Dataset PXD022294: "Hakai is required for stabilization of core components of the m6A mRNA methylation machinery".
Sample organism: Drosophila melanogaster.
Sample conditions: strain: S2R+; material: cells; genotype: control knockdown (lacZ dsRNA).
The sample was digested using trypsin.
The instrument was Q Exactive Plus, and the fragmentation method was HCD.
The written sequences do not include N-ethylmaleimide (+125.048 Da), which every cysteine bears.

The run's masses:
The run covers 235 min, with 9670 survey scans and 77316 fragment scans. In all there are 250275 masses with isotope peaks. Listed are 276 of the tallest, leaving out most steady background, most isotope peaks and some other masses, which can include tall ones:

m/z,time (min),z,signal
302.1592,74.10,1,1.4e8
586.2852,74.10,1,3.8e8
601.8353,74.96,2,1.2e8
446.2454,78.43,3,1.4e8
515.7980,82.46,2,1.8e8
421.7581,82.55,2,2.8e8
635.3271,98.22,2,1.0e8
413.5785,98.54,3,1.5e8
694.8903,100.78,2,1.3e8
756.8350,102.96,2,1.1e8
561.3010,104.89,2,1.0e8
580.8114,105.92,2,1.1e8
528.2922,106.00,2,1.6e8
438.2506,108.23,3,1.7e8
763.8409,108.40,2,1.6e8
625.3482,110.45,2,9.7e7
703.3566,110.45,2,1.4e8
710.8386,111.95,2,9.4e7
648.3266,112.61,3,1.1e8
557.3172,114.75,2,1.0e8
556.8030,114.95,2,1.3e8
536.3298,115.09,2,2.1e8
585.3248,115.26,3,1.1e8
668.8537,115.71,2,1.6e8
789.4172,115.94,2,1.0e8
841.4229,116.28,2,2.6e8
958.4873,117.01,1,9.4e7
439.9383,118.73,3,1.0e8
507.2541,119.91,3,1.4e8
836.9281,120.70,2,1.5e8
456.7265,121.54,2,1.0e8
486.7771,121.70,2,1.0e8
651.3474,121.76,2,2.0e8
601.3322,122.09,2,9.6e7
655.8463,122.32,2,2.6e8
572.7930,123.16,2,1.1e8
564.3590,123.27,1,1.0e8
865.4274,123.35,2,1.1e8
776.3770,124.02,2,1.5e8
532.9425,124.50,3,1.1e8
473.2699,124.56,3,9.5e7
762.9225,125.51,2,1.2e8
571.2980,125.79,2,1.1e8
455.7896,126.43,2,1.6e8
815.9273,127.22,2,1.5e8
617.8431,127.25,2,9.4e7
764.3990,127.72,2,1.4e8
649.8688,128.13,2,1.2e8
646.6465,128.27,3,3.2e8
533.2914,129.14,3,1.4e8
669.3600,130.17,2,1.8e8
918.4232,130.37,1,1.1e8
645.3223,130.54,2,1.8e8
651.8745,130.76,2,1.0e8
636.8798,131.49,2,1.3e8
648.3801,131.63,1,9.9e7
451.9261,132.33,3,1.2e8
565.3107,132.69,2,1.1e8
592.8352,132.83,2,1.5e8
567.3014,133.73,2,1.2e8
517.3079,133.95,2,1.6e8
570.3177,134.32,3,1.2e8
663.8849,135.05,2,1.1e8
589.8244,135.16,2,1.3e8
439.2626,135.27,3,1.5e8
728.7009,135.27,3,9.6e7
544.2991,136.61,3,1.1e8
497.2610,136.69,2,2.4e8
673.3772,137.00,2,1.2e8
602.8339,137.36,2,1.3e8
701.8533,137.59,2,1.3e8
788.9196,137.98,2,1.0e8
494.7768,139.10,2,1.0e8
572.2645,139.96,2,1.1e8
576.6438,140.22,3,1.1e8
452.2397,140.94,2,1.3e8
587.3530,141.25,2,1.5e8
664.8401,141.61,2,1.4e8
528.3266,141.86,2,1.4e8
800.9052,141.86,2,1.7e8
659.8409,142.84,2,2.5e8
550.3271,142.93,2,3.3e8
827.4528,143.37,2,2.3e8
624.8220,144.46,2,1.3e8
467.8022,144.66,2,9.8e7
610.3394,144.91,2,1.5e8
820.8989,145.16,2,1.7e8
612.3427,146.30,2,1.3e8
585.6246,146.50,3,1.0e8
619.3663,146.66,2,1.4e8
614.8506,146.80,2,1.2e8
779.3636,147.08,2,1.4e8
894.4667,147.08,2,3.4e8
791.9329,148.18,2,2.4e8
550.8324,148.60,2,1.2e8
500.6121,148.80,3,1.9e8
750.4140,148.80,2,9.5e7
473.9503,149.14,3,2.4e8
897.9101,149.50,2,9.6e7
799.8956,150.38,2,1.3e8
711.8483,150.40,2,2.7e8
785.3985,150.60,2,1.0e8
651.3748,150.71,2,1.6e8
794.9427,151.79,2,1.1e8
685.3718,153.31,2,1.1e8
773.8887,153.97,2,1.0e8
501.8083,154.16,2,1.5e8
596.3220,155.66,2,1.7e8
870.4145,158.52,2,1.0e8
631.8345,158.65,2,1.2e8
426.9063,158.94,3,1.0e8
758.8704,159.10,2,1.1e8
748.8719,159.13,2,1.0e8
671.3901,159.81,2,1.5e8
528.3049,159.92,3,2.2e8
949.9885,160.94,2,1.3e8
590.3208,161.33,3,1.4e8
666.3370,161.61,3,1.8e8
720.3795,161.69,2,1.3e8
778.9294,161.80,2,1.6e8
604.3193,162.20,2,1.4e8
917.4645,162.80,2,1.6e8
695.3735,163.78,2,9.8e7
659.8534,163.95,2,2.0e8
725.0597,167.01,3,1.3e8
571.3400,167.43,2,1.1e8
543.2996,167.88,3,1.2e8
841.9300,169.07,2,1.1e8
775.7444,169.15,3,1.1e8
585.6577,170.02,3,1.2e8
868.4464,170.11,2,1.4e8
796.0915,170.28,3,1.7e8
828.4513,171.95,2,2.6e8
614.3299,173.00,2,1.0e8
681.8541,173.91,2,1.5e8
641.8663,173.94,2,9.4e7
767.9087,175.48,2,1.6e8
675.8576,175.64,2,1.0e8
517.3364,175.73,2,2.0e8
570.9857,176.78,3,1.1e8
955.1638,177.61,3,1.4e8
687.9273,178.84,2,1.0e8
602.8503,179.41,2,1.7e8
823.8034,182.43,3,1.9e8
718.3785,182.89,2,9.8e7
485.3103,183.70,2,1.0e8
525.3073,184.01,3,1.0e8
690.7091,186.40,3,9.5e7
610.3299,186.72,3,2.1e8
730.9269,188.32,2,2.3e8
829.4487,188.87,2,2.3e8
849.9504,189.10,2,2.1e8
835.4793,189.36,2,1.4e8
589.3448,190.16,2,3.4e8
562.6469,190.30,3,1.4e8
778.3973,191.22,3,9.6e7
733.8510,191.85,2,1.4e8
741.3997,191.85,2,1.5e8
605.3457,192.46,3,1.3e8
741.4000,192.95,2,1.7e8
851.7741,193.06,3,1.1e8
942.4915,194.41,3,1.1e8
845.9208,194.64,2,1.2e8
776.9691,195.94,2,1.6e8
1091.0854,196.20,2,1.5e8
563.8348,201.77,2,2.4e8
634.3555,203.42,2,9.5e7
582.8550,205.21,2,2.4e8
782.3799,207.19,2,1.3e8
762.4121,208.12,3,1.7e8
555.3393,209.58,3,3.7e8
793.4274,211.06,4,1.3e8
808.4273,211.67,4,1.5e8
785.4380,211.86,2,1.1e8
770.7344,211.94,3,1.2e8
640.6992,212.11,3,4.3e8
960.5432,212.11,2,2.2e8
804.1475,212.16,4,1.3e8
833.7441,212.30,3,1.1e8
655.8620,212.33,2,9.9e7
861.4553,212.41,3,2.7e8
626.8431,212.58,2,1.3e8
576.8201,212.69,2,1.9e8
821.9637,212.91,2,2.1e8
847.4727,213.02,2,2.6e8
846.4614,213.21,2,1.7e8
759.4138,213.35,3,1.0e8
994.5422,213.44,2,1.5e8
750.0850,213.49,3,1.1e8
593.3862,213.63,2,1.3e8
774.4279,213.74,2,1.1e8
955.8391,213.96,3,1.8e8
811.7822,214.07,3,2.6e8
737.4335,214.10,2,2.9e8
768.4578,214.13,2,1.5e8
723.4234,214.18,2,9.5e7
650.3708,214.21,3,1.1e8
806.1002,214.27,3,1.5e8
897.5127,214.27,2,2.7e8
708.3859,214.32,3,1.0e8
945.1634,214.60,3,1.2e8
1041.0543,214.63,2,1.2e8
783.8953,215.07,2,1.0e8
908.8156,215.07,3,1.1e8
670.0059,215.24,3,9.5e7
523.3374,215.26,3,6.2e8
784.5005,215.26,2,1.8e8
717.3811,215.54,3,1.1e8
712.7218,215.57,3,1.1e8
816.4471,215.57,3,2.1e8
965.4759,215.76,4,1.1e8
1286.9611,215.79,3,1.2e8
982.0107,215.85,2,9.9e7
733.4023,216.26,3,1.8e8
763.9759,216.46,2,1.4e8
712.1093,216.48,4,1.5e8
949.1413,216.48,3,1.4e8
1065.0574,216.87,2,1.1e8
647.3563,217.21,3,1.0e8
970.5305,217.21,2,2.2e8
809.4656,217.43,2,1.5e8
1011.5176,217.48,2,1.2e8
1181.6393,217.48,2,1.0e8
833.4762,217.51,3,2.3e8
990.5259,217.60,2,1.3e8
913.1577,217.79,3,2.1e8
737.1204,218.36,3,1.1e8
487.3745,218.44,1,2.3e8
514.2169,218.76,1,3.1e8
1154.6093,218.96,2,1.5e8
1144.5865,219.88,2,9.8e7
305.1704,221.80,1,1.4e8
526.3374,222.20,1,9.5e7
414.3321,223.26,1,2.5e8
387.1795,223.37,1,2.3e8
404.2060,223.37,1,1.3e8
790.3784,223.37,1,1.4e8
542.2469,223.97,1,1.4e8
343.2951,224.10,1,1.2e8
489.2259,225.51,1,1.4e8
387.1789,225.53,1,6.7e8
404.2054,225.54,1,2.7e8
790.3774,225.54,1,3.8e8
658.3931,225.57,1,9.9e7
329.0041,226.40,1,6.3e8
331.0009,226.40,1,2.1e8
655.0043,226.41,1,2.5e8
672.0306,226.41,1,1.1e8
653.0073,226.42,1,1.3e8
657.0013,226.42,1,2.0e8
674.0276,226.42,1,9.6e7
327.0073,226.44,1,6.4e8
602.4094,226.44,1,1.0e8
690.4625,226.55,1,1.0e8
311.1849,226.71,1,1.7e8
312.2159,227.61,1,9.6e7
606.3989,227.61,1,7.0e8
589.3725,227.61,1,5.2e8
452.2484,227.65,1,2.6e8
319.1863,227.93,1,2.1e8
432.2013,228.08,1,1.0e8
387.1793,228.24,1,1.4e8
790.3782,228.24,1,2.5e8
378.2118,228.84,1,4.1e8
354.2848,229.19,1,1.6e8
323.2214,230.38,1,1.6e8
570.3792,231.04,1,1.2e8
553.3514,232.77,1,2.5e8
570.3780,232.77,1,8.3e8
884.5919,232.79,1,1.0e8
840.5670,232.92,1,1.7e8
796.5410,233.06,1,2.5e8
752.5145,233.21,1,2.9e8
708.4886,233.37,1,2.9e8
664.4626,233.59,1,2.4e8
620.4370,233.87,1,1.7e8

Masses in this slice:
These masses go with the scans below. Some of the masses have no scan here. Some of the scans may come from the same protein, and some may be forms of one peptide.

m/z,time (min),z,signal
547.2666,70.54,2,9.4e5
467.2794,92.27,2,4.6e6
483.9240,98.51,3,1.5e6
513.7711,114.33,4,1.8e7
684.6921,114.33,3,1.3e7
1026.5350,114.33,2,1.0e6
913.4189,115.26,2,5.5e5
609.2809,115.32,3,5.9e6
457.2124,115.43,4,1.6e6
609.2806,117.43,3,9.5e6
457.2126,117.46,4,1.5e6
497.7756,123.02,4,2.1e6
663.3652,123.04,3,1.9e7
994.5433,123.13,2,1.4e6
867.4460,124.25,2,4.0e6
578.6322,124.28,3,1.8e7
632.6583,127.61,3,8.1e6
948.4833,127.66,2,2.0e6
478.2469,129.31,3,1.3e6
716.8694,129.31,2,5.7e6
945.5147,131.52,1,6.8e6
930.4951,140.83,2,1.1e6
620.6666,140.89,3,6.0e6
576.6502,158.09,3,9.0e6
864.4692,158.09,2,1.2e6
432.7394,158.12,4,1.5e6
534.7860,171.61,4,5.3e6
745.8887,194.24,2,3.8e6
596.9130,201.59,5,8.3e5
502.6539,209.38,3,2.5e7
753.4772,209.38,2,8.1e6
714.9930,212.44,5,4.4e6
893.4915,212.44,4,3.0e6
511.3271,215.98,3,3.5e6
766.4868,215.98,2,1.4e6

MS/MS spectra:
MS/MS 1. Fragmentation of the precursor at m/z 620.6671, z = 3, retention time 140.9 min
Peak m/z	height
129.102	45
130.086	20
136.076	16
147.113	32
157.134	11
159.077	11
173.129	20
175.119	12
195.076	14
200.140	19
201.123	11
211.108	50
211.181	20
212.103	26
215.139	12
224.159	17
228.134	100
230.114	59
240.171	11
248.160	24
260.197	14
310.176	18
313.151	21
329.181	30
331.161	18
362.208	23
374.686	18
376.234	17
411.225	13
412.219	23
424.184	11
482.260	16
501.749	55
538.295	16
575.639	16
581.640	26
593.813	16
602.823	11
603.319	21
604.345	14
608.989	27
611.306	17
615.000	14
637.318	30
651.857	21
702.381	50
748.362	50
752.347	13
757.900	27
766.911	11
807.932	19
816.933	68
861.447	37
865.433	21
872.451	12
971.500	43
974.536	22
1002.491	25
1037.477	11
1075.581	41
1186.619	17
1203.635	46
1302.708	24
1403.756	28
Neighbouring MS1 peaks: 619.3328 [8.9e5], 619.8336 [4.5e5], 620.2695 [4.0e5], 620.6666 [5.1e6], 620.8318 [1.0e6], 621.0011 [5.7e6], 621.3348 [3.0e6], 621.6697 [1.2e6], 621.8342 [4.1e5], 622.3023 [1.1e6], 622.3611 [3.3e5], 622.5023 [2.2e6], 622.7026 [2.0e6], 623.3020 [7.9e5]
Potential peptides:
1) VQTQTVQTLIHEAYTK - 99%
Protein: GH16847p (Tbc1d8-9, Q9VP46)
Peak labels:
ion	m/z
y1	147.113
y2	248.160
y3	411.225
y4	482.260
y5	611.306
y6	748.362
y6^2	374.686
y7	861.447
y8	974.536
y9	1075.581
y9^2	538.295
y10	1203.635
y11	1302.708
y11^2	651.857
y12	1403.756
y12^2	702.381
y14^2	816.933
b2	228.134
b3	329.181
y1-18	129.102
y1-17	130.086
y10-17	1186.619
y10-17^2	593.813
y13-17^2	757.900
y14-18^2	807.932
y15-17^2	872.451
b2-17	211.108
a2	200.140
TV-28 internal	173.129
TV internal	201.123
QT-18 internal	212.103
TL internal	215.139
QT internal	230.114
TQT-18 internal	313.151
TQT internal	331.161
imm(Y)	136.076

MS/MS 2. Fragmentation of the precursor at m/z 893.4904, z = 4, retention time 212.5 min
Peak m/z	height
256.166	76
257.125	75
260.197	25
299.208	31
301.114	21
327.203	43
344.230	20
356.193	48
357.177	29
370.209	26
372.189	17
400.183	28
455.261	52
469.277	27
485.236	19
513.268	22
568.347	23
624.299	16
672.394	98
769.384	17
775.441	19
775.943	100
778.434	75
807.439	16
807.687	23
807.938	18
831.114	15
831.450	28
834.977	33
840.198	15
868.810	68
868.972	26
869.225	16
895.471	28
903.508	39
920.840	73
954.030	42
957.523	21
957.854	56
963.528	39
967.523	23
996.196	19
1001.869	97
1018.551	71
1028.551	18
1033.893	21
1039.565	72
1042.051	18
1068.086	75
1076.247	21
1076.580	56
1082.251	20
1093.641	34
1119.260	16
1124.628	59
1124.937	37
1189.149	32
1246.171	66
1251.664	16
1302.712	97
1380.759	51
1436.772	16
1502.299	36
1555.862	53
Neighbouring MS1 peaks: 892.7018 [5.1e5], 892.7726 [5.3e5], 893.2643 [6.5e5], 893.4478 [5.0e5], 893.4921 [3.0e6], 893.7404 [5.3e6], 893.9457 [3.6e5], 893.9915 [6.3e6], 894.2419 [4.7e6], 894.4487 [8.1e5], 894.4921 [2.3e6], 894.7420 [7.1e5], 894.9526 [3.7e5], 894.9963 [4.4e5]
Potential peptides:
1) VVGAQIDQGVLNELVETHLPDLHGHLEQLGVIK - 99%
Protein: GH16847p (Tbc1d8-9, Q9VP46)
Peak labels:
ion	m/z
y2	260.197
y10	1093.641
y12^2	672.394
y14	1555.862
y14^2	778.434
y15^2	834.977
y16^2	903.508
y17^2	954.030
y18^2	1018.551
y19^2	1068.086
y20^2	1124.628
y21^2	1189.149
y22^2	1246.171
y22^3	831.114
y23^2	1302.712
y23^3	868.810
y25^2	1380.759
y25^3	920.840
y26^3	963.528
y27^2	1502.299
y27^3	1001.869
y28^3	1039.565
y29^3	1082.251
y31^3	1124.937
b3	256.166
b4	327.203
b5	455.261
b6	568.347
b10	967.523
b14	1436.772
a4	299.208
GAQ internal	257.125
DQG internal	301.114
VGAQ internal	356.193
QID internal	357.177
GAQI internal	370.209
DQGV internal	400.183
QIDQ internal	485.236
y22^3 M+1	831.450

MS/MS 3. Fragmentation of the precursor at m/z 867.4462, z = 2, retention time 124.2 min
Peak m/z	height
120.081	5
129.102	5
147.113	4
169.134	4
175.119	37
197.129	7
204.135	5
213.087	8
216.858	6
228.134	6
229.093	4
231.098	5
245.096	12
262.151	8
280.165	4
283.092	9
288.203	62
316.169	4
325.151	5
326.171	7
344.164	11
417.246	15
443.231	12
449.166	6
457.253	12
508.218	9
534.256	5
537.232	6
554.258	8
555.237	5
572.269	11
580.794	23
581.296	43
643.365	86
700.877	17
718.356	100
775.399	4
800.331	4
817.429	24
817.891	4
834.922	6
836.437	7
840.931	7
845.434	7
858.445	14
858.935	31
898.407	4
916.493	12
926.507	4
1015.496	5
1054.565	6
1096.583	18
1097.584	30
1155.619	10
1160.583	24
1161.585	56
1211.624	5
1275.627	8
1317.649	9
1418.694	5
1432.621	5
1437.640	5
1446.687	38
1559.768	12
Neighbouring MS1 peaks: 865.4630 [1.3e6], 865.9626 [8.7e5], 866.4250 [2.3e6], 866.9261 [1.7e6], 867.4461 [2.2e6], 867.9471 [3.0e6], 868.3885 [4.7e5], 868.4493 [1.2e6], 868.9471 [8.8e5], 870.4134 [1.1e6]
Potential peptides:
1) FGEDITQQRIEELR - 90%
Protein: GH16847p (Tbc1d8-9, Q9VP46)
Peak labels:
ion	m/z
y1	175.119
y2	288.203
y3	417.246
y10^2	643.365
y11^2	700.877
b4	449.166
b11	1317.649
b12	1446.687
b13	1559.768
y7-17	926.507
y8-17	1054.565
y9-17	1155.619
a12	1418.694
precursor-18^2	858.445
precursor-17^2	858.935
imm(F)	120.081

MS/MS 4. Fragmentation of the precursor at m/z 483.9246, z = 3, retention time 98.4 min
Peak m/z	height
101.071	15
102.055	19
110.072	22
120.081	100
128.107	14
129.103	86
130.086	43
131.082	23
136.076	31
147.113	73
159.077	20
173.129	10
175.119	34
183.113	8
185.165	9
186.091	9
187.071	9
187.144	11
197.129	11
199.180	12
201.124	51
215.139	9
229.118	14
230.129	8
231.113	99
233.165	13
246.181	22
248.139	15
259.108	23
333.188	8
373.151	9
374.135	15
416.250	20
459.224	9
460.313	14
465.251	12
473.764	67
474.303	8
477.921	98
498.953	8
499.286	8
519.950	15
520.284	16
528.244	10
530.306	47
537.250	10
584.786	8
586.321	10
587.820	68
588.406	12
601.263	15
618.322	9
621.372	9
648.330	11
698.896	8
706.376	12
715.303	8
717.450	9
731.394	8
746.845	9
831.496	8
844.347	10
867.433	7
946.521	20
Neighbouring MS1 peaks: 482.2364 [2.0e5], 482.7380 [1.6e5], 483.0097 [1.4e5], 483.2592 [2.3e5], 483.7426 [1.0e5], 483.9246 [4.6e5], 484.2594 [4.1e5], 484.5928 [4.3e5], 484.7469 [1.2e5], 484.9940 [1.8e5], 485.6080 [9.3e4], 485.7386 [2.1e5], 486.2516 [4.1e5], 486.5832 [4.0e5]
Potential peptides:
1) QFDIDNEKTIVK - 99%
Protein: GH16847p (Tbc1d8-9, Q9VP46)
Peak labels:
ion	m/z
y1	147.113
y2	246.181
y4	460.313
y5	588.406
y6	717.450
y7	831.496
y7^2	416.250
y8	946.521
y8^2	473.764
y9^2	530.306
y10^2	587.820
y1-18	129.103
y1-17	130.086
y8-17^2	465.251
b2-17	259.108
b3-18	373.151
b3-17	374.135
b5-18	601.263
b6-18	715.303
b7-18	844.347
b9-18^2	537.250
a1	101.071
a2	248.139
precursor-18^3	477.921
TI-28 internal	187.144
TI-18 internal	197.129
DI-28 internal	201.124
TI internal	215.139
DI internal	229.118
imm(E)	102.055
imm(F)	120.081

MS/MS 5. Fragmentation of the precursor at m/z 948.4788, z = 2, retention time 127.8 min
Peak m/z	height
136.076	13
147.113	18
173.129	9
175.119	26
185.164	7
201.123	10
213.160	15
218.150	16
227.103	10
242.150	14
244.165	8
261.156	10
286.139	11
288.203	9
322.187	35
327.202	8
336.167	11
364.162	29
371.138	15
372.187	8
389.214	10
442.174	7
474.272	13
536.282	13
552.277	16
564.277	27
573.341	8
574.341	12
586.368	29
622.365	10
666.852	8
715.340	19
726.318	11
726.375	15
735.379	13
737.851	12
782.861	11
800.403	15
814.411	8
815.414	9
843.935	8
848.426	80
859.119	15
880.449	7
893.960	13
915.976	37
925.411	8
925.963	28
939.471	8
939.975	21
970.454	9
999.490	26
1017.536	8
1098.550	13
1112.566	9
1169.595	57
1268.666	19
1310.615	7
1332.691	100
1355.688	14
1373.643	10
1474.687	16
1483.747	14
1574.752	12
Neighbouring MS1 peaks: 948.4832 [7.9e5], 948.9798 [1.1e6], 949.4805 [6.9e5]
Potential peptides:
1) SLPEHPAFQSTDGIGALR - 90%
Protein: GH16847p (Tbc1d8-9, Q9VP46)
Peak labels:
ion	m/z
y1	175.119
y2	288.203
y6	586.368
y10	1017.536
y13	1332.691
y13^2	666.852
y14^2	735.379
y16^2	848.426
b2	201.123
b5	564.277
y14-18^2	726.375
a2	173.129
a5	536.282
precursor-18^2	939.471
precursor-17^2	939.975
IGA internal	242.150
DGI internal	286.139
PEH internal	364.162

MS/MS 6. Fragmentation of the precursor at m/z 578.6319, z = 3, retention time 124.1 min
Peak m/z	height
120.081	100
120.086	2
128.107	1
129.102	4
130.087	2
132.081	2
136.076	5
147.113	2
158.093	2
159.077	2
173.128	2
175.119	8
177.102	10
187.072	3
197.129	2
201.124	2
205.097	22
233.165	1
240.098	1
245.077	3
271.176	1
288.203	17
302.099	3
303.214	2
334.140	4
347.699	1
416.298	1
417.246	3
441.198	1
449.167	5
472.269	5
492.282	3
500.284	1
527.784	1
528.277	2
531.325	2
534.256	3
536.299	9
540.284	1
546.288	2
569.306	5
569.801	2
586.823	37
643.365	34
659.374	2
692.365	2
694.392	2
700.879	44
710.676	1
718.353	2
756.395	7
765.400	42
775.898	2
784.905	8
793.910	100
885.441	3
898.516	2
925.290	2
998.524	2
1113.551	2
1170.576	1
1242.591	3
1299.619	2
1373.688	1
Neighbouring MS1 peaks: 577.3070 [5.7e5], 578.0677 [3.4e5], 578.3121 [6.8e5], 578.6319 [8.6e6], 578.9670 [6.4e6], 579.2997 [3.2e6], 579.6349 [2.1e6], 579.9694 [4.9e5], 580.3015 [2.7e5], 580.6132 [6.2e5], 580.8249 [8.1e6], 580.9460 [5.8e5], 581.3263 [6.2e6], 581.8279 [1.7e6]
Same neutral mass as scan 3, at another charge and at about the same time. The peaks in common include that scan's b4, y1, y2, y3, y10^2 and y11^2.
Potential peptides:
1) FGEDITQQRIEELR - 99%
Protein: GH16847p (Tbc1d8-9, Q9VP46)
Peak labels:
ion	m/z
y1	175.119
y2	288.203
y3	417.246
y4	546.288
y5	659.374
y7^2	472.269
y8^2	536.299
y9^2	586.823
y10^2	643.365
y11^2	700.879
y12^2	765.400
y13^2	793.910
b2	205.097
b3	334.140
b4	449.167
y1-17	158.093
y2-17	271.176
y4-18	528.277
y8-17^2	527.784
y11-17^2	692.365
y12-18^2	756.395
y13-18^2	784.905
a2	177.102
GE-28 internal	159.077
GE internal	187.072
ED internal	245.077
GED internal	302.099
imm(F)	120.081

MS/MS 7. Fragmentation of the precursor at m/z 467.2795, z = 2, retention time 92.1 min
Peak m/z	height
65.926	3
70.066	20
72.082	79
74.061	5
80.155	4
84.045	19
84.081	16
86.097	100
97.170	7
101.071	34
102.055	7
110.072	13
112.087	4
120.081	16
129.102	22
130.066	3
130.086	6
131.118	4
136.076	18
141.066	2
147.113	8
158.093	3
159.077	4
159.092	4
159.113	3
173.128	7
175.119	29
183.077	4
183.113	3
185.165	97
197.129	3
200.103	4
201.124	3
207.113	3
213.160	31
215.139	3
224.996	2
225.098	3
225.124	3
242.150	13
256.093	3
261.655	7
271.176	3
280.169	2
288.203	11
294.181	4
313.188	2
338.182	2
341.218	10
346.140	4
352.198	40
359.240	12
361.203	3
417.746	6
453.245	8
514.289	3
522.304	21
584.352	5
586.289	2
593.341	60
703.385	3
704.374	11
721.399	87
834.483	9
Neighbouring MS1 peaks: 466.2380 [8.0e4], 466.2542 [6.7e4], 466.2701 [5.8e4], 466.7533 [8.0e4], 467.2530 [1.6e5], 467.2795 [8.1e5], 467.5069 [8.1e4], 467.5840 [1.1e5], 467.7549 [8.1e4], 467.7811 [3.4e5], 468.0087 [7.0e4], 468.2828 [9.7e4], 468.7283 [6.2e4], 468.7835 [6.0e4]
Potential peptides:
1) VLQAYALR - 99%
Protein: GH16847p (Tbc1d8-9, Q9VP46)
Peak labels:
ion	m/z
y1	175.119
y2	288.203
y3	359.240
y4	522.304
y4^2	261.655
y5	593.341
y6	721.399
y6^2	361.203
y7	834.483
y7^2	417.746
b2	213.160
b3	341.218
y1-17	158.093
y2-17	271.176
y6-17	704.374
a2	185.165
QA internal	200.103
LQ internal	242.150
LQA internal	313.188
imm(V)	72.082
imm(Q-17)	84.045
imm(L/I)	86.097
imm(Q)	101.071
imm(R-17)	112.087
imm(Y)	136.076

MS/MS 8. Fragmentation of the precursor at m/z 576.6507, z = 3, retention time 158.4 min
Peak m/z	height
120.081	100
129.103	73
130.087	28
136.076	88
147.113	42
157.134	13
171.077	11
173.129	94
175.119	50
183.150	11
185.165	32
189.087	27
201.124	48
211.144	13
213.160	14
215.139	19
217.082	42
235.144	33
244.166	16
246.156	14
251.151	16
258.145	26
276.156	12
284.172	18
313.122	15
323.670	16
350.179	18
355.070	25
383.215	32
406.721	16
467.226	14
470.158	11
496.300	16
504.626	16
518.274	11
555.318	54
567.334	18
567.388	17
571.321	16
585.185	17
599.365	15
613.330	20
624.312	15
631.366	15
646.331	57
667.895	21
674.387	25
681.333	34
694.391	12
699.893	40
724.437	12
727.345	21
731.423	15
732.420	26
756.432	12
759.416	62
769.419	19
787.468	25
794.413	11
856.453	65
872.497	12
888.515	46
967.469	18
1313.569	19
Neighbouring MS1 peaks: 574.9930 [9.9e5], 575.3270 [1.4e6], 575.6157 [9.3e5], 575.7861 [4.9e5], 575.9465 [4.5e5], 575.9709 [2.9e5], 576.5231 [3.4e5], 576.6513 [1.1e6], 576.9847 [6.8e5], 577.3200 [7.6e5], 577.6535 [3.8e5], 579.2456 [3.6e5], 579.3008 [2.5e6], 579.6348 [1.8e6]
Potential peptides:
1) SELHM[+15.9949]LLTIIREEK - 99%
Protein: GH16847p (Tbc1d8-9, Q9VP46)
Peak labels:
ion	m/z
y1	147.113
y2	276.156
y5	674.387
y6	787.468
y7	888.515
y10^2	631.366
y11^2	699.893
y12^2	756.432
y12^3	504.626
b2	217.082
b4	467.226
b6	727.345
y1-18	129.103
y1-17	130.087
y2-18	258.145
y10-64^2	599.365
y11-64^2	667.895
y12-64^2	724.437
a2	189.087
precursor-64^3	555.318

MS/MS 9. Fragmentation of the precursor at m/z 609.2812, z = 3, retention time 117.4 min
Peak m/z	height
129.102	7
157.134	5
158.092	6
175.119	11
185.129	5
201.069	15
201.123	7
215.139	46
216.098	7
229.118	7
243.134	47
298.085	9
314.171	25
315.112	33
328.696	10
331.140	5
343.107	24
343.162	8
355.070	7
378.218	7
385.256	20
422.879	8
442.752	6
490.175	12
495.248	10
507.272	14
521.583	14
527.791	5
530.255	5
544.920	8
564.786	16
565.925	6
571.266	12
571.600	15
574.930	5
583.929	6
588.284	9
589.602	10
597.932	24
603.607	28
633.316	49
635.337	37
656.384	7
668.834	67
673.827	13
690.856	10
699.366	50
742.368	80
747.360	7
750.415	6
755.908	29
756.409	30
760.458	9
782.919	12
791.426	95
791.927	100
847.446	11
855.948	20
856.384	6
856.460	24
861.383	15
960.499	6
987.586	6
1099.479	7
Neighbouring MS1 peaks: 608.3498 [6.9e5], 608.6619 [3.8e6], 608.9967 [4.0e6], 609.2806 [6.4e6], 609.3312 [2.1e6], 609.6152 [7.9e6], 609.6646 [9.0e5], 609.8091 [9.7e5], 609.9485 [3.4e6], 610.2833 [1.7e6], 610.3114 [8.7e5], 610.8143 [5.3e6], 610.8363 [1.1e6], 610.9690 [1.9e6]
Potential peptides:
1) NCFAHDEIDRDLPR - 99%
Protein: GH16847p (Tbc1d8-9, Q9VP46)
Peak labels:
ion	m/z
y1	175.119
y3	385.256
y5	656.384
y5^2	328.696
y7^2	442.752
y8^2	507.272
y9^2	564.786
y10^2	633.316
y11^2	668.834
y12^2	742.368
y12^3	495.248
y13^3	571.266
b2	343.107
b3	490.175
y1-17	158.092
a2	315.112
precursor-17^3	603.607
y13^3 M+1	571.600

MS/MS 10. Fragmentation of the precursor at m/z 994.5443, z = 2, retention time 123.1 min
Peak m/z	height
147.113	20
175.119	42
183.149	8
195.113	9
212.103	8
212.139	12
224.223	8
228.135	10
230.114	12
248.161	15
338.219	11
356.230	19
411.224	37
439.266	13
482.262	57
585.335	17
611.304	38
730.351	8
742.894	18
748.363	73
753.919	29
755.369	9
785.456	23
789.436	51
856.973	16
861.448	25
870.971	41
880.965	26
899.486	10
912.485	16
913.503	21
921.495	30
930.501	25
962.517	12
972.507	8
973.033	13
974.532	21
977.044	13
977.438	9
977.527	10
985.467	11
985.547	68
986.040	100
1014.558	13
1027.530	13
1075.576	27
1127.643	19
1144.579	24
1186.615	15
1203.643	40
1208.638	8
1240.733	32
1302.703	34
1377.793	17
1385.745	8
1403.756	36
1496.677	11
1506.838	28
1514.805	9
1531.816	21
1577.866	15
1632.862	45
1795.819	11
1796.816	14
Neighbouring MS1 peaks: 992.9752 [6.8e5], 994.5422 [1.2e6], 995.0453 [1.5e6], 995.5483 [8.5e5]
Against scan 1, the neutral mass is about 128.09 Da heavier. Shared peaks include that scan's y5, y6, y7, y8, y9, y10, y11 and y12. Shifted by that mass, divided by the ion's charge: scan 1's b2 to 356.230 (b3 here), y14^2 to 880.965 (y15^2 here).
Potential peptides:
1) KVQTQTVQTLIHEAYTK - 99%
Protein: GH16847p (Tbc1d8-9, Q9VP46)
Peak labels:
ion	m/z
y1	147.113
y2	248.161
y3	411.224
y4	482.262
y5	611.304
y6	748.363
y7	861.448
y8	974.532
y9	1075.576
y10	1203.643
y11	1302.703
y12	1403.756
y13	1531.816
y14	1632.862
y15^2	880.965
y16^2	930.501
b3	356.230
b5	585.335
b7	785.456
b8	913.503
b9	1014.558
b10	1127.643
b11	1240.733
b12	1377.793
b13	1506.838
b13^2	753.919
b14	1577.866
b14^2	789.436
b15^2	870.971
b16^2	921.495
y6-18	730.351
y10-17	1186.615
y12-18	1385.745
b3-18	338.219
b4-18	439.266
b16-18^2	912.485
precursor-18^2	985.547
precursor-17^2	986.040
QT-18 internal	212.103
VQ internal	228.135
QT internal	230.114

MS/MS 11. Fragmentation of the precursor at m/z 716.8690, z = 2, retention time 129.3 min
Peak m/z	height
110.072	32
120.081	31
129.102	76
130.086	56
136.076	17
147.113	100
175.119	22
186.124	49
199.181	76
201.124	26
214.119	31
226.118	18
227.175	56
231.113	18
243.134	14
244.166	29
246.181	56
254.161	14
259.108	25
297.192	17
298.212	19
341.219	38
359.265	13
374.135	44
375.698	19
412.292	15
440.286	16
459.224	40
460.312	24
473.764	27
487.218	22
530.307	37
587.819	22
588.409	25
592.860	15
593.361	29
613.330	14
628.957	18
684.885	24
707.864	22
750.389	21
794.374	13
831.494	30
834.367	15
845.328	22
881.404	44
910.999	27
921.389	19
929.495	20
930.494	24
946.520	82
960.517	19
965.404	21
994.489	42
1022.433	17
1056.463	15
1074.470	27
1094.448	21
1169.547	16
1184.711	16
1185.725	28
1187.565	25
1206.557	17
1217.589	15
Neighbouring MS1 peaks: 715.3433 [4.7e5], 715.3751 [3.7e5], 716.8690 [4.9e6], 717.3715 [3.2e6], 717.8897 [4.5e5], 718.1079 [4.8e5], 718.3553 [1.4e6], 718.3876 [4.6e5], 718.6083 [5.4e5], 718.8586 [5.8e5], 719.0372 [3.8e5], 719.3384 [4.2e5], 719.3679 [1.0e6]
Against scan 4, the neutral mass is about 17.03 Da lighter. The peaks in common include scan 4's y2, y4, y5, y7, y8, y8^2, y9^2 and y10^2.
Potential peptides:
1) [-17.0265]-QFDIDNEKTIVK - 99%
Protein: GH16847p (Tbc1d8-9, Q9VP46)
Peak labels:
ion	m/z
y1	147.113
y2	246.181
y3	359.265
y4	460.312
y5	588.409
y7	831.494
y8	946.520
y8^2	473.764
y9^2	530.307
y10^2	587.819
b2	259.108
b3	374.135
b4	487.218
b7	845.328
b9	1074.470
b10	1187.565
y1-18	129.102
y1-17	130.086
y8-17	929.495
b9-18	1056.463
b10-18	1169.547
a2	231.113
a4	459.224
precursor-18^2	707.864
imm(F)	120.081
Further peaks fit a co-eluting peptide: LLNVISSGENM[+15.9949]LK/2 at m/z 717.39, with b2 227.175, b3 341.219, b4 440.286, y7 794.374, y8 881.404, y9 994.489

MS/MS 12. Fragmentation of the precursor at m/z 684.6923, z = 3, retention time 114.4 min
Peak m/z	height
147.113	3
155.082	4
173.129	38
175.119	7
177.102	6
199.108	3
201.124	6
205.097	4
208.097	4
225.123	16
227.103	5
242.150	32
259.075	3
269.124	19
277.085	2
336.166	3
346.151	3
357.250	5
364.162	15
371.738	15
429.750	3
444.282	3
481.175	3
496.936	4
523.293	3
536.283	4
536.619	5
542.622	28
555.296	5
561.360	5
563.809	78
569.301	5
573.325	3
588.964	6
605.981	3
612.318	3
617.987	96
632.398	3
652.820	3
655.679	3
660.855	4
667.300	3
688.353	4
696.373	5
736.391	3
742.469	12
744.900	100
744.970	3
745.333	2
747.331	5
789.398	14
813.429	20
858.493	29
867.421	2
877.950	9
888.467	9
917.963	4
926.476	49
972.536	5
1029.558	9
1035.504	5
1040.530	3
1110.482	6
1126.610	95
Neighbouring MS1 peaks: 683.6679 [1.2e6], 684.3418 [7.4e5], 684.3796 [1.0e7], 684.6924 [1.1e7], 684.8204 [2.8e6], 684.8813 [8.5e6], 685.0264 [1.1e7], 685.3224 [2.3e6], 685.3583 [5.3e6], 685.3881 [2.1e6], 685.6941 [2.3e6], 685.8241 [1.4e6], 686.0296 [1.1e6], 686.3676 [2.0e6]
Compared with scan 5, the neutral mass is about 156.11 Da heavier. Recurring here: that scan's b2 and y1. Shifted by that mass, divided by the ion's charge: that scan's y6 to 742.469 (y7 here), y13^2 to 744.900 (y14^2 here), y14^2 to 813.429 (y15^2 here), y16^2 to 926.476 (y17^2 here).
Potential peptides:
1) SLPEHPAFQSTDGIGALRR - 99%
Protein: GH16847p (Tbc1d8-9, Q9VP46)
Peak labels:
ion	m/z
y1	175.119
y7	742.469
y7^2	371.738
y10^2	523.293
y12^2	660.855
y13^2	696.373
y14^2	744.900
y15^2	813.429
y16^2	877.950
y17^2	926.476
y17^3	617.987
y18^3	655.679
b2	201.124
y14-17^2	736.391
y17-17^2	917.963
a2	173.129
IGA internal	242.150
PEH-18 internal	346.151
PEH internal	364.162

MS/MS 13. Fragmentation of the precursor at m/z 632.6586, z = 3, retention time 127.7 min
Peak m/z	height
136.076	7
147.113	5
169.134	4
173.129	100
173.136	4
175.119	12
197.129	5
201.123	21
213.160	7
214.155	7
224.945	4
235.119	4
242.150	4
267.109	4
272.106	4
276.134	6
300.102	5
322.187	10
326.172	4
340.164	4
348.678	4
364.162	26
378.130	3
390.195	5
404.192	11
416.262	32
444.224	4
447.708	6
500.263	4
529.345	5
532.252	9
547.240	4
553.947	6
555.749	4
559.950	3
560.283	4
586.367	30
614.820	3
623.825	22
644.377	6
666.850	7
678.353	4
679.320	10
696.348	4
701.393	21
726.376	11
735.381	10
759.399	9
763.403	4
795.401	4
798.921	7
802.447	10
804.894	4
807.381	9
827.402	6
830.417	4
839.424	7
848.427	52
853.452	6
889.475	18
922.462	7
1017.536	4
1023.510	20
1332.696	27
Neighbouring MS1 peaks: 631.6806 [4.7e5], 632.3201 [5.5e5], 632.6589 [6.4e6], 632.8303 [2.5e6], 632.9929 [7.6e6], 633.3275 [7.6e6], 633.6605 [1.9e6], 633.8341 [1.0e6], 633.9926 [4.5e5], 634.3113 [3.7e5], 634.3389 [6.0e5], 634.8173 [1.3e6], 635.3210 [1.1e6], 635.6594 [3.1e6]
The same neutral mass as scan 5, at another charge and at about the same time. Shared peaks include scan 5's b2, y1, y6, y10, y13, y13^2, y14^2 and y16^2.
Potential peptides:
1) SLPEHPAFQSTDGIGALR - 99%
Protein: GH16847p (Tbc1d8-9, Q9VP46)
Peak labels:
ion	m/z
y1	175.119
y4	416.262
y5	529.345
y6	586.367
y7	701.393
y8	802.447
y9	889.475
y10	1017.536
y13	1332.696
y13^2	666.850
y14^2	735.381
y16^2	848.427
b2	201.123
b16^2	804.894
y10-18^2	500.263
y14-18^2	726.376
y16-18^2	839.424
a2	173.129
HP internal	235.119
IGA internal	242.150
EH internal	267.109
FQ internal	276.134
PEH internal	364.162
PAFQ internal	444.224
PEHPA internal	532.252
PEHPAF internal	679.320

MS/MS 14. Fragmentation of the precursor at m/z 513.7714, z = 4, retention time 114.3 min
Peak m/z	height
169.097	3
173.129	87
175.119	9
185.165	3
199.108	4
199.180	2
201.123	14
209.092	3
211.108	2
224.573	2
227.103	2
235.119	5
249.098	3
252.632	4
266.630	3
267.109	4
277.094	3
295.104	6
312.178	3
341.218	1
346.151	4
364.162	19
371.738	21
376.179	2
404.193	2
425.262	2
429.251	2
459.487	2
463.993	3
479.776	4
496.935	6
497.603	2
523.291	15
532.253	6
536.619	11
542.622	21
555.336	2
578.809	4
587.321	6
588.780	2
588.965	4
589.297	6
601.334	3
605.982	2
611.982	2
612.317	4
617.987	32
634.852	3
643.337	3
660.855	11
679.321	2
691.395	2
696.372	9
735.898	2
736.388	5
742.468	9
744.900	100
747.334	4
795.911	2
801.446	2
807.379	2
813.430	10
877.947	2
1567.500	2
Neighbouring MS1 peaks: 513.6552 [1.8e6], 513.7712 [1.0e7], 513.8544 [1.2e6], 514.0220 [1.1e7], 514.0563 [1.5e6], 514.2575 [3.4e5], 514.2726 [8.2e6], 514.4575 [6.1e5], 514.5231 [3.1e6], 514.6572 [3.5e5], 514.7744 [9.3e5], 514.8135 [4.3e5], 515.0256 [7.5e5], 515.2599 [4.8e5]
Same neutral mass as scan 12, at another charge and at about the same time. Recurring here: scan 12's y7^2, y10^2, y12^2, y13^2, y14^2, y15^2, y16^2 and y17^3.
Potential peptides:
1) SLPEHPAFQSTDGIGALRR - 99%
Protein: GH16847p (Tbc1d8-9, Q9VP46)
Peak labels:
ion	m/z
y1	175.119
y7	742.468
y7^2	371.738
y8^2	429.251
y9^2	479.776
y10^2	523.291
y11^2	587.321
y12^2	660.855
y13^2	696.372
y14^2	744.900
y14^3	496.935
y15^2	813.430
y15^3	542.622
y16^2	877.947
y17^3	617.987
b2	201.123
y5-17	555.336
y11-17^2	578.809
y14-18^2	735.898
y14-17^2	736.388
a2	173.129
PA internal	169.097
PE-28 internal	199.108
PE-18 internal	209.092
PE internal	227.103
HP internal	235.119
EH-18 internal	249.098
EH internal	267.109
PEH-18 internal	346.151
PEH internal	364.162
PEHPA internal	532.253
PEHPAF internal	679.321

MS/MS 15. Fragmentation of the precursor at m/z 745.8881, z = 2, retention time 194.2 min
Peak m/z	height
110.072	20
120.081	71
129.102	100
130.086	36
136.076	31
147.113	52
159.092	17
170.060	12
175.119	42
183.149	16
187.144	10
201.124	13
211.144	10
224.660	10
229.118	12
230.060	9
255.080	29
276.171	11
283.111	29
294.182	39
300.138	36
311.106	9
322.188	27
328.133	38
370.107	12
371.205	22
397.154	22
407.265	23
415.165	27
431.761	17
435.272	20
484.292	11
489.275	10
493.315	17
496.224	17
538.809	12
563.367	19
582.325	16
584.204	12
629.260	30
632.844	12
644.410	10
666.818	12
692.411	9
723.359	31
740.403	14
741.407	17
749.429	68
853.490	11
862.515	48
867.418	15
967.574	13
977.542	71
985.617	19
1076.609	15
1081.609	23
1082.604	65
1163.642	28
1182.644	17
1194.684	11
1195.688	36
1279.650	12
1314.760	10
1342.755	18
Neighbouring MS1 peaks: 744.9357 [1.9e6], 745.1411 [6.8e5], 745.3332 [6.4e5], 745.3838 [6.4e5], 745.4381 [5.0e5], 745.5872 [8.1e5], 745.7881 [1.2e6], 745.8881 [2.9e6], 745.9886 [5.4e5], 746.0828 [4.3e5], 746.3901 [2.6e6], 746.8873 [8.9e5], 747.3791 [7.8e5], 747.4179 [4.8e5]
Potential peptides:
1) CVSVDIGEKLFR - 99%
Protein: GH16847p (Tbc1d8-9, Q9VP46)
Peak labels:
ion	m/z
y1	175.119
y2	322.188
y3	435.272
y4	563.367
y5	692.411
y6	749.429
y7	862.515
y7^2	431.761
y8	977.542
y8^2	489.275
y9	1076.609
y9^2	538.809
y10	1163.642
y10^2	582.325
b2	328.133
b3	415.165
b5	629.260
b3-18	397.154
b4-18	496.224
a2	300.138
DI-28 internal	201.124
DI internal	229.118
imm(F)	120.081
Further peaks fit a co-eluting peptide: RVDQLQLIDLFK/2 at m/z 744.43, with y1 147.113, y2 294.182, b3 371.205, y3 407.265, b6 740.403, b7 853.490, b10 1194.684

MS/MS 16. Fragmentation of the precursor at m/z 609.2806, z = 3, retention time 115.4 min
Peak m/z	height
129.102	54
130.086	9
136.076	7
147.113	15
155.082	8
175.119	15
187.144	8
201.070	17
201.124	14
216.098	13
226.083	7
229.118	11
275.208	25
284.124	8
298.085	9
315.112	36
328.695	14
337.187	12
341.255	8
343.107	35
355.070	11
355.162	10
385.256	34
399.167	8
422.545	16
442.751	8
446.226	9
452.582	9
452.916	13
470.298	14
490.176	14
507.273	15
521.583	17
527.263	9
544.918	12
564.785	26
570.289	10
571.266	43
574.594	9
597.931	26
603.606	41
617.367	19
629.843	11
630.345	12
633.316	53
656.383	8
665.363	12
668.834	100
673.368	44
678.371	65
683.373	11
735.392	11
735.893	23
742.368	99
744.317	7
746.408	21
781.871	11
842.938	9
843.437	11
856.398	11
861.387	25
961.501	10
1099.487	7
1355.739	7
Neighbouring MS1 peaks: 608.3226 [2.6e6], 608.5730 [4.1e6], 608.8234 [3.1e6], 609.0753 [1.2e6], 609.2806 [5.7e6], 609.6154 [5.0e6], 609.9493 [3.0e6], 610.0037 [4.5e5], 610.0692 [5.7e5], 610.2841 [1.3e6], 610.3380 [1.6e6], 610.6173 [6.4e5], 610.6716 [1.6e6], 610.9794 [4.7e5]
Same precursor as scan 9, but 2 min earlier. Recurring here: scan 9's y5^2, y7^2, y8^2, y9^2, y10^2, y11^2, y12^2 and y13^3.
Potential peptides:
1) NCFAHDEIDRDLPR - 99%
Protein: GH16847p (Tbc1d8-9, Q9VP46)
Peak labels:
ion	m/z
y1	175.119
y3	385.256
y5	656.383
y5^2	328.695
y7^2	442.751
y8^2	507.273
y9^2	564.785
y10^2	633.316
y11^2	668.834
y11^3	446.226
y12^2	742.368
y13^2	856.398
y13^3	571.266
b2	343.107
b3	490.176
a2	315.112
precursor-17^3	603.606
ID-28 internal	201.124
ID internal	229.118

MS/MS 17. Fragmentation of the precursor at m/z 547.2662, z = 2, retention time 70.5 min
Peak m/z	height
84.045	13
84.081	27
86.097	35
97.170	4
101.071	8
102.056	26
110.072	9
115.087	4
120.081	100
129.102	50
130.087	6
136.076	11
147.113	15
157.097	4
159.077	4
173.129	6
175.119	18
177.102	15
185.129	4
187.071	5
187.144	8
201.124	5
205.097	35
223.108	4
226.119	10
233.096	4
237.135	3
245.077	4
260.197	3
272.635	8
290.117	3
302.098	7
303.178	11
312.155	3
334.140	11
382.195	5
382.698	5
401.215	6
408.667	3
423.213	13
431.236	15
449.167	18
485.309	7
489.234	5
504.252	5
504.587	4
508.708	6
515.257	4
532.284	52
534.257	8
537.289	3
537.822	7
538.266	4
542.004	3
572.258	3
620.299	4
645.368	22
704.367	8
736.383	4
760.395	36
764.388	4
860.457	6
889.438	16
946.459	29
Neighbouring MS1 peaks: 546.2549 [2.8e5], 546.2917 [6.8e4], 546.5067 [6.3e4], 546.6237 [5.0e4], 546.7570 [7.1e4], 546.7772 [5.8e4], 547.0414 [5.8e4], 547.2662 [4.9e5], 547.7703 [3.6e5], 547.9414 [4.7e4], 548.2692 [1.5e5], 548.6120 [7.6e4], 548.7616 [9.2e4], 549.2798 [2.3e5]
Relative to scan 6, this peptide measures about 640.36 Da lighter. Recurring here: scan 6's b2, b3, b4 and y1.
Potential peptides:
1) FGEDITQQR - 99%
Protein: GH16847p (Tbc1d8-9, Q9VP46)
Peak labels:
ion	m/z
y1	175.119
y2	303.178
y3	431.236
y4	532.284
y5	645.368
y6	760.395
y7	889.438
y8	946.459
b2	205.097
b3	334.140
b4	449.167
y4-17	515.257
a2	177.102
precursor-18^2	538.266
GE-28 internal	159.077
GE internal	187.071
ED internal	245.077
GED internal	302.098
imm(E-18)	84.045
imm(L/I)	86.097
imm(Q)	101.071
imm(E)	102.056
imm(F)	120.081

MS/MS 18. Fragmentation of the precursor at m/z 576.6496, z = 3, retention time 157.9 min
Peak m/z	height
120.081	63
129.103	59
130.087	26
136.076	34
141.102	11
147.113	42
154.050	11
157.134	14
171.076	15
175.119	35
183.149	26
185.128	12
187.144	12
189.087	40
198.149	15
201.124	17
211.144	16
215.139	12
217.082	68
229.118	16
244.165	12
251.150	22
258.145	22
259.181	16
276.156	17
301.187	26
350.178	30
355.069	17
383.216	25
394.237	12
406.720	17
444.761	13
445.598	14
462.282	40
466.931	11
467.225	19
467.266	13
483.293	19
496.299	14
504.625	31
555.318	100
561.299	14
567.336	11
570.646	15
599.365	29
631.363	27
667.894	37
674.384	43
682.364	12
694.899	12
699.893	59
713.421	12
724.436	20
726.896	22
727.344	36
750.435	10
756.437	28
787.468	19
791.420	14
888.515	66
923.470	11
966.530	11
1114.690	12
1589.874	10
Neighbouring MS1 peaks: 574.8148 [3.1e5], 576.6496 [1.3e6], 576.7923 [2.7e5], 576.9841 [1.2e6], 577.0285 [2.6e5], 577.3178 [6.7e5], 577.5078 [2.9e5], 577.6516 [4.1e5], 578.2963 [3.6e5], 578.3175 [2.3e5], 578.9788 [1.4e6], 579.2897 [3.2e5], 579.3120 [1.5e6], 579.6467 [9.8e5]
The same precursor as scan 8 and at about the same time. The peaks in common include that scan's y2, y5, y6, y7, y10^2, y11^2, y12^2 and y12^3.
Potential peptides:
1) SELHM[+15.9949]LLTIIREEK - 99%
Protein: GH16847p (Tbc1d8-9, Q9VP46)
Peak labels:
ion	m/z
y1	147.113
y2	276.156
y4	561.299
y5	674.384
y6	787.468
y6^2	394.237
y7	888.515
y7^2	444.761
y9	1114.690
y10^2	631.363
y11^2	699.893
y11^3	466.931
y12^2	756.437
y12^3	504.625
b2	217.082
b4	467.225
b6	727.344
b12^2	726.896
b13^2	791.420
y1-18	129.103
y1-17	130.087
y2-18	258.145
y10-64^2	599.365
y11-64^2	667.894
y12-64^2	724.436
b8-18	923.470
a2	189.087
precursor-64^3	555.318
precursor-18^3	570.646
y11^3 M+1	467.266

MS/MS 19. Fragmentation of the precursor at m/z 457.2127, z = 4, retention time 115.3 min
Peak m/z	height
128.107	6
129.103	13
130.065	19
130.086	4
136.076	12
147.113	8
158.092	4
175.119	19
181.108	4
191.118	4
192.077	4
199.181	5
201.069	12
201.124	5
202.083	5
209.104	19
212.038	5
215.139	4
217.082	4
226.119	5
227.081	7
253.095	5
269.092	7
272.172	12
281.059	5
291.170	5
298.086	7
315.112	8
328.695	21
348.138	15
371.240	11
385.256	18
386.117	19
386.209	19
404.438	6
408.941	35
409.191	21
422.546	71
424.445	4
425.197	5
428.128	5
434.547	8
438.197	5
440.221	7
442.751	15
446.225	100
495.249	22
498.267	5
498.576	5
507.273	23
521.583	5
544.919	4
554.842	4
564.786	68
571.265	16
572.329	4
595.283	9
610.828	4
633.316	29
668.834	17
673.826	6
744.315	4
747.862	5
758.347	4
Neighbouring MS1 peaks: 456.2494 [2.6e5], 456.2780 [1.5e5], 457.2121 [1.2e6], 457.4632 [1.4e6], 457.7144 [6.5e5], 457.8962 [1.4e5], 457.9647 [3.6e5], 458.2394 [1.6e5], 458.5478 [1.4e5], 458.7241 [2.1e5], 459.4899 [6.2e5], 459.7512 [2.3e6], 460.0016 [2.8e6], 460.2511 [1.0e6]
Same neutral mass as scan 9, in a different charge state, but 2 min earlier. Recurring here: scan 9's y5^2, y7^2, y8^2, y9^2, y10^2, y11^2, y12^3 and y13^3.
Potential peptides:
1) NCFAHDEIDRDLPR - 99%
Protein: GH16847p (Tbc1d8-9, Q9VP46)
Peak labels:
ion	m/z
y1	175.119
y2	272.172
y3	385.256
y5^2	328.695
y6^2	386.209
y7^2	442.751
y8^2	507.273
y9^2	564.786
y10^2	633.316
y10^3	422.546
y11^2	668.834
y11^3	446.225
y12^3	495.249
y13^3	571.265
y1-17	158.092
y8-18^2	498.267
a2	315.112
AH-28 internal	181.108
AH internal	209.104
HD internal	253.095

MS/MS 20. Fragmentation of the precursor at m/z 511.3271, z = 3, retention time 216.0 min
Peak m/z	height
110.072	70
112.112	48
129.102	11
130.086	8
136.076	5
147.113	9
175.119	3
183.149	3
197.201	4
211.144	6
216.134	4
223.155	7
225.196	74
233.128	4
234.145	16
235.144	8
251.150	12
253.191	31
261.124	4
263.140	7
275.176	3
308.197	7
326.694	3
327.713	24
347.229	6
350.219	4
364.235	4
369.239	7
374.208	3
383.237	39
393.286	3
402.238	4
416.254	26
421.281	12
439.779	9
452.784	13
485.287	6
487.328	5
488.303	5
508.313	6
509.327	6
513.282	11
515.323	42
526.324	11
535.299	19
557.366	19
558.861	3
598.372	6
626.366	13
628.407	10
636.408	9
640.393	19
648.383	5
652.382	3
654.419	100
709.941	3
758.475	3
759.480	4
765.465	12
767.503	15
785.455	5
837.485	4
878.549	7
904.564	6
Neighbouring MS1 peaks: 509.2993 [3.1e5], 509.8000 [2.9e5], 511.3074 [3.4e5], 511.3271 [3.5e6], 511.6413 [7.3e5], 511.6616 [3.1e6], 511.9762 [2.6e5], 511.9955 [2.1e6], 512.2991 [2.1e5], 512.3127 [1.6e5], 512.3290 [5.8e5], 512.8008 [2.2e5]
Potential peptides:
1) [+26.0157]-LLYVLHLPPLLSK - 85%
Protein: GH16847p (Tbc1d8-9, Q9VP46)
Peak labels:
ion	m/z
y1	147.113
y2	234.145
y3	347.229
y5	557.366
y6	654.419
y6^2	327.713
y7	767.503
y8	904.564
y8^2	452.784
y9^2	509.327
y10^2	558.861
y11^2	640.393
b2	253.191
b3	416.254
b4	515.323
b5	628.407
b6	765.465
b6^2	383.237
b7	878.549
b7^2	439.779
b8^2	488.303
y1-18	129.102
y1-17	130.086
y2-18	216.134
y6-18	636.408
a1	112.112
a2	225.196
a4	487.328
LP-28 internal	183.149
LP internal	211.144
LH-28 internal	223.155
YV-28 internal	235.144
LH internal	251.150
YV internal	263.140
LPP internal	308.197
VLH internal	350.219
LHL internal	364.235
LPPL internal	421.281
PPLLS internal	508.313
YVLH internal	513.282
imm(H)	110.072
imm(Y)	136.076

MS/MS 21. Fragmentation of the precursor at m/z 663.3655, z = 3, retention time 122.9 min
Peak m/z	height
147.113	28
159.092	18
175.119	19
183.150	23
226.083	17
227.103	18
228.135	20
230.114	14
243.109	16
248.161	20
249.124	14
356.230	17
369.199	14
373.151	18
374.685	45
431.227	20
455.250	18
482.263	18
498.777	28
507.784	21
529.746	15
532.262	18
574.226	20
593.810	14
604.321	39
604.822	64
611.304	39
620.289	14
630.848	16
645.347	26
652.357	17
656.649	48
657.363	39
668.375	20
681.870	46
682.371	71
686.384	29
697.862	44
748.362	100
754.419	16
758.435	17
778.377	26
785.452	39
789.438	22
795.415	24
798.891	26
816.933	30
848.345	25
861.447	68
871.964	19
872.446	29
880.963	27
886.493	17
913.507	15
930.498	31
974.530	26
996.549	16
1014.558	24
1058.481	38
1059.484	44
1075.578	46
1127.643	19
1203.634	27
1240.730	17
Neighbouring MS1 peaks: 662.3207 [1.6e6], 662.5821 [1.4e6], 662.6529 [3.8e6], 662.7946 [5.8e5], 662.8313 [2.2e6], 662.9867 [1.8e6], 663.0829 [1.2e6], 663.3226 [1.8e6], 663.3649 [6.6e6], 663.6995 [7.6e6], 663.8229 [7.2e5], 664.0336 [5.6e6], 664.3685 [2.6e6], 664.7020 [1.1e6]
The same neutral mass as scan 10, in a different charge state and at about the same time. The peaks in common include that scan's y5, y6, y7, y8, y9, y10, y15^2 and y16^2.
Potential peptides:
1) KVQTQTVQTLIHEAYTK - 99%
Protein: GH16847p (Tbc1d8-9, Q9VP46)
Peak labels:
ion	m/z
y1	147.113
y2	248.161
y4	482.263
y5	611.304
y6	748.362
y6^2	374.685
y7	861.447
y7^2	431.227
y8	974.530
y9	1075.578
y10	1203.634
y14^2	816.933
y15^2	880.963
y16^2	930.498
b3	356.230
b6	686.384
b7	785.452
b8	913.507
b9	1014.558
b9^2	507.784
b10	1127.643
b11	1240.730
b14^2	789.438
y10-17^2	593.810
y15-18^2	871.964
y15-17^2	872.446
b6-18	668.375
b9-18	996.549
b9-18^2	498.777
precursor-18^3	657.363
VQ internal	228.135
QT internal	230.114

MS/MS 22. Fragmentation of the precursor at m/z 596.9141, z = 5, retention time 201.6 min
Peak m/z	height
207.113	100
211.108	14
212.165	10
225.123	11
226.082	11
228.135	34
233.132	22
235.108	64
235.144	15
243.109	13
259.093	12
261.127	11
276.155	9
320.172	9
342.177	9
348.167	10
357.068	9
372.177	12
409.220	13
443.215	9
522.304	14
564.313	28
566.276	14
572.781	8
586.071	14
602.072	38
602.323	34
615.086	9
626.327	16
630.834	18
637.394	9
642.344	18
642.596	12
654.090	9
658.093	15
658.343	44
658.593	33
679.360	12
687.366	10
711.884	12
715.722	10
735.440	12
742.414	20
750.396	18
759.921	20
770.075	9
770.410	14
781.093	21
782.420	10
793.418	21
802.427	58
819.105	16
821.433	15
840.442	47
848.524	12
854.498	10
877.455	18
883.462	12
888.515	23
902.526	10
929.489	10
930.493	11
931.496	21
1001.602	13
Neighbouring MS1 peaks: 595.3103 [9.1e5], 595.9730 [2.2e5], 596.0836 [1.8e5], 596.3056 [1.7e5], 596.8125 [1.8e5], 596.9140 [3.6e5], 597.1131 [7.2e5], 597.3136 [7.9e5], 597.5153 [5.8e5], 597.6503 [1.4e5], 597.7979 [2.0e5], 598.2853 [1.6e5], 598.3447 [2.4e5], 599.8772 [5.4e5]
Potential peptides:
1) AYVQNPYFNRSELHM[+15.9949]LLTIIREEK - 85%
Protein: GH16847p (Tbc1d8-9, Q9VP46)
Peak labels:
ion	m/z
y2	276.155
y7	888.515
y8	1001.602
y17^3	715.722
y18^3	770.075
y19^3	802.427
y20^3	840.442
b2	235.108
a2	207.113
VQN internal	342.177
y18^3 M+1	770.410

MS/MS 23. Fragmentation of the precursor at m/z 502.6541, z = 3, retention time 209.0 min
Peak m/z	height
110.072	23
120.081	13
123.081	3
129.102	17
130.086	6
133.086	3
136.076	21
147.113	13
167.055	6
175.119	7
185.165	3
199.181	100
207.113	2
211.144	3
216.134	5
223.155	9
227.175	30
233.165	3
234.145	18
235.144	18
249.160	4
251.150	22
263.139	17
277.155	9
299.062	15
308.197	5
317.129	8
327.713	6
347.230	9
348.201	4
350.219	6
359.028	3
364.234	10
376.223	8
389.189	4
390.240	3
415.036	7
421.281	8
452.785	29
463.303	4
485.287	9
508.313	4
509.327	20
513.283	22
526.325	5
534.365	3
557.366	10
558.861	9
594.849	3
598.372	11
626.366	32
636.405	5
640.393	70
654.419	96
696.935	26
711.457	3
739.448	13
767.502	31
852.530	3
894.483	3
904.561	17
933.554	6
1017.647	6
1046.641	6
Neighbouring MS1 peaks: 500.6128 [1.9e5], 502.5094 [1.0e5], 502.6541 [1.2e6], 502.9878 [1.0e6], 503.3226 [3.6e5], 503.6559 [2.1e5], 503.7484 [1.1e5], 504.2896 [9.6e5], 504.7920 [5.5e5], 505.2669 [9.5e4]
Relative to scan 20, the neutral mass is about 26.02 Da lighter. Shared peaks include scan 20's y6, y6^2, y7, y8, y8^2, y9^2, y10^2 and y11^2. Shifted by that mass: that scan's b2 to 227.175, b3 to 390.240, b6 to 739.448, b7 to 852.530.
Potential peptides:
1) LLYVLHLPPLLSK - 99%
Protein: GH16847p (Tbc1d8-9, Q9VP46)
Peak labels:
ion	m/z
y1	147.113
y2	234.145
y3	347.230
y5	557.366
y6	654.419
y6^2	327.713
y7	767.502
y8	904.561
y8^2	452.785
y9	1017.647
y9^2	509.327
y10^2	558.861
y11^2	640.393
y12^2	696.935
b2	227.175
b3	390.240
b6	739.448
b7	852.530
b9	1046.641
y1-18	129.102
y1-17	130.086
y2-18	216.134
y6-18	636.405
a2	199.181
a6	711.457
LP internal	211.144
LH-28 internal	223.155
YV-28 internal	235.144
LY-28 internal	249.160
LH internal	251.150
YV internal	263.139
LY internal	277.155
LPP internal	308.197
HLP internal	348.201
VLH internal	350.219
LHL internal	364.234
LYV internal	376.223
LPPL internal	421.281
VLHL internal	463.303
PPLLS internal	508.313
YVLH internal	513.283
imm(H)	110.072
imm(Y)	136.076

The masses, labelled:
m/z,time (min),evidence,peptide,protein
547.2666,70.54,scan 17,FGEDITQQR,Tbc1d8-9
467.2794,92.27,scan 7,VLQAYALR,Tbc1d8-9
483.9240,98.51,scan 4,QFDIDNEKTIVK,Tbc1d8-9
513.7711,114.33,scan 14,SLPEHPAFQSTDGIGALRR,Tbc1d8-9
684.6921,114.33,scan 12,SLPEHPAFQSTDGIGALRR,Tbc1d8-9
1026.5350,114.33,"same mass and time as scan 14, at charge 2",SLPEHPAFQSTDGIGALRR,Tbc1d8-9
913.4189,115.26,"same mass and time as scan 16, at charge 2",NCFAHDEIDRDLPR,Tbc1d8-9
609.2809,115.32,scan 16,NCFAHDEIDRDLPR,Tbc1d8-9
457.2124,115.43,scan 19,NCFAHDEIDRDLPR,Tbc1d8-9
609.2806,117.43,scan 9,NCFAHDEIDRDLPR,Tbc1d8-9
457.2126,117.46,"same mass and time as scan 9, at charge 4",NCFAHDEIDRDLPR,Tbc1d8-9
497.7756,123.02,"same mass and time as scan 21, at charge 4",KVQTQTVQTLIHEAYTK,Tbc1d8-9
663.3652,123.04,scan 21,KVQTQTVQTLIHEAYTK,Tbc1d8-9
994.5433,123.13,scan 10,KVQTQTVQTLIHEAYTK,Tbc1d8-9
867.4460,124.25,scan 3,FGEDITQQRIEELR,Tbc1d8-9
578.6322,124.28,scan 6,FGEDITQQRIEELR,Tbc1d8-9
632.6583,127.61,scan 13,SLPEHPAFQSTDGIGALR,Tbc1d8-9
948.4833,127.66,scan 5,SLPEHPAFQSTDGIGALR,Tbc1d8-9
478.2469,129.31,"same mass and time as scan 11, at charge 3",[-17.0265]-QFDIDNEKTIVK,Tbc1d8-9
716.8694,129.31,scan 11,[-17.0265]-QFDIDNEKTIVK,Tbc1d8-9
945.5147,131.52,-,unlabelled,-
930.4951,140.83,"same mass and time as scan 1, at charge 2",VQTQTVQTLIHEAYTK,Tbc1d8-9
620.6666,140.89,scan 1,VQTQTVQTLIHEAYTK,Tbc1d8-9
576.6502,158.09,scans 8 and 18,SELHM[+15.9949]LLTIIREEK,Tbc1d8-9
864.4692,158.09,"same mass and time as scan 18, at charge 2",SELHM[+15.9949]LLTIIREEK,Tbc1d8-9
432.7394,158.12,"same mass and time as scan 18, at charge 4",SELHM[+15.9949]LLTIIREEK,Tbc1d8-9
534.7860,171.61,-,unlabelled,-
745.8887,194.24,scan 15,CVSVDIGEKLFR,Tbc1d8-9
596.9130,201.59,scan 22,AYVQNPYFNRSELHM[+15.9949]LLTIIREEK,Tbc1d8-9
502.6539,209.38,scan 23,LLYVLHLPPLLSK,Tbc1d8-9
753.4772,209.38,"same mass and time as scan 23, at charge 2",LLYVLHLPPLLSK,Tbc1d8-9
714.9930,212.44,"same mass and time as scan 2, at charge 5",VVGAQIDQGVLNELVETHLPDLHGHLEQLGVIK,Tbc1d8-9
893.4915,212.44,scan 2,VVGAQIDQGVLNELVETHLPDLHGHLEQLGVIK,Tbc1d8-9
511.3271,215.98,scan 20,[+26.0157]-LLYVLHLPPLLSK,Tbc1d8-9
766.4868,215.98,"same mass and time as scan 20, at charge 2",[+26.0157]-LLYVLHLPPLLSK,Tbc1d8-9

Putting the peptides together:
- Scans 1, 2, 3, 4, 5, 6, 7, 8, 9, 10, 11, 12, 13, 14, 15, 16, 17, 18, 19, 20, 21, 22 and 23: 14 peptides of GH16847p (Tbc1d8-9, Q9VP46). These scans cover residues 501-541, 587-619, 708-738, 748-783, 848-859 and 892-904 of its 1291 residues.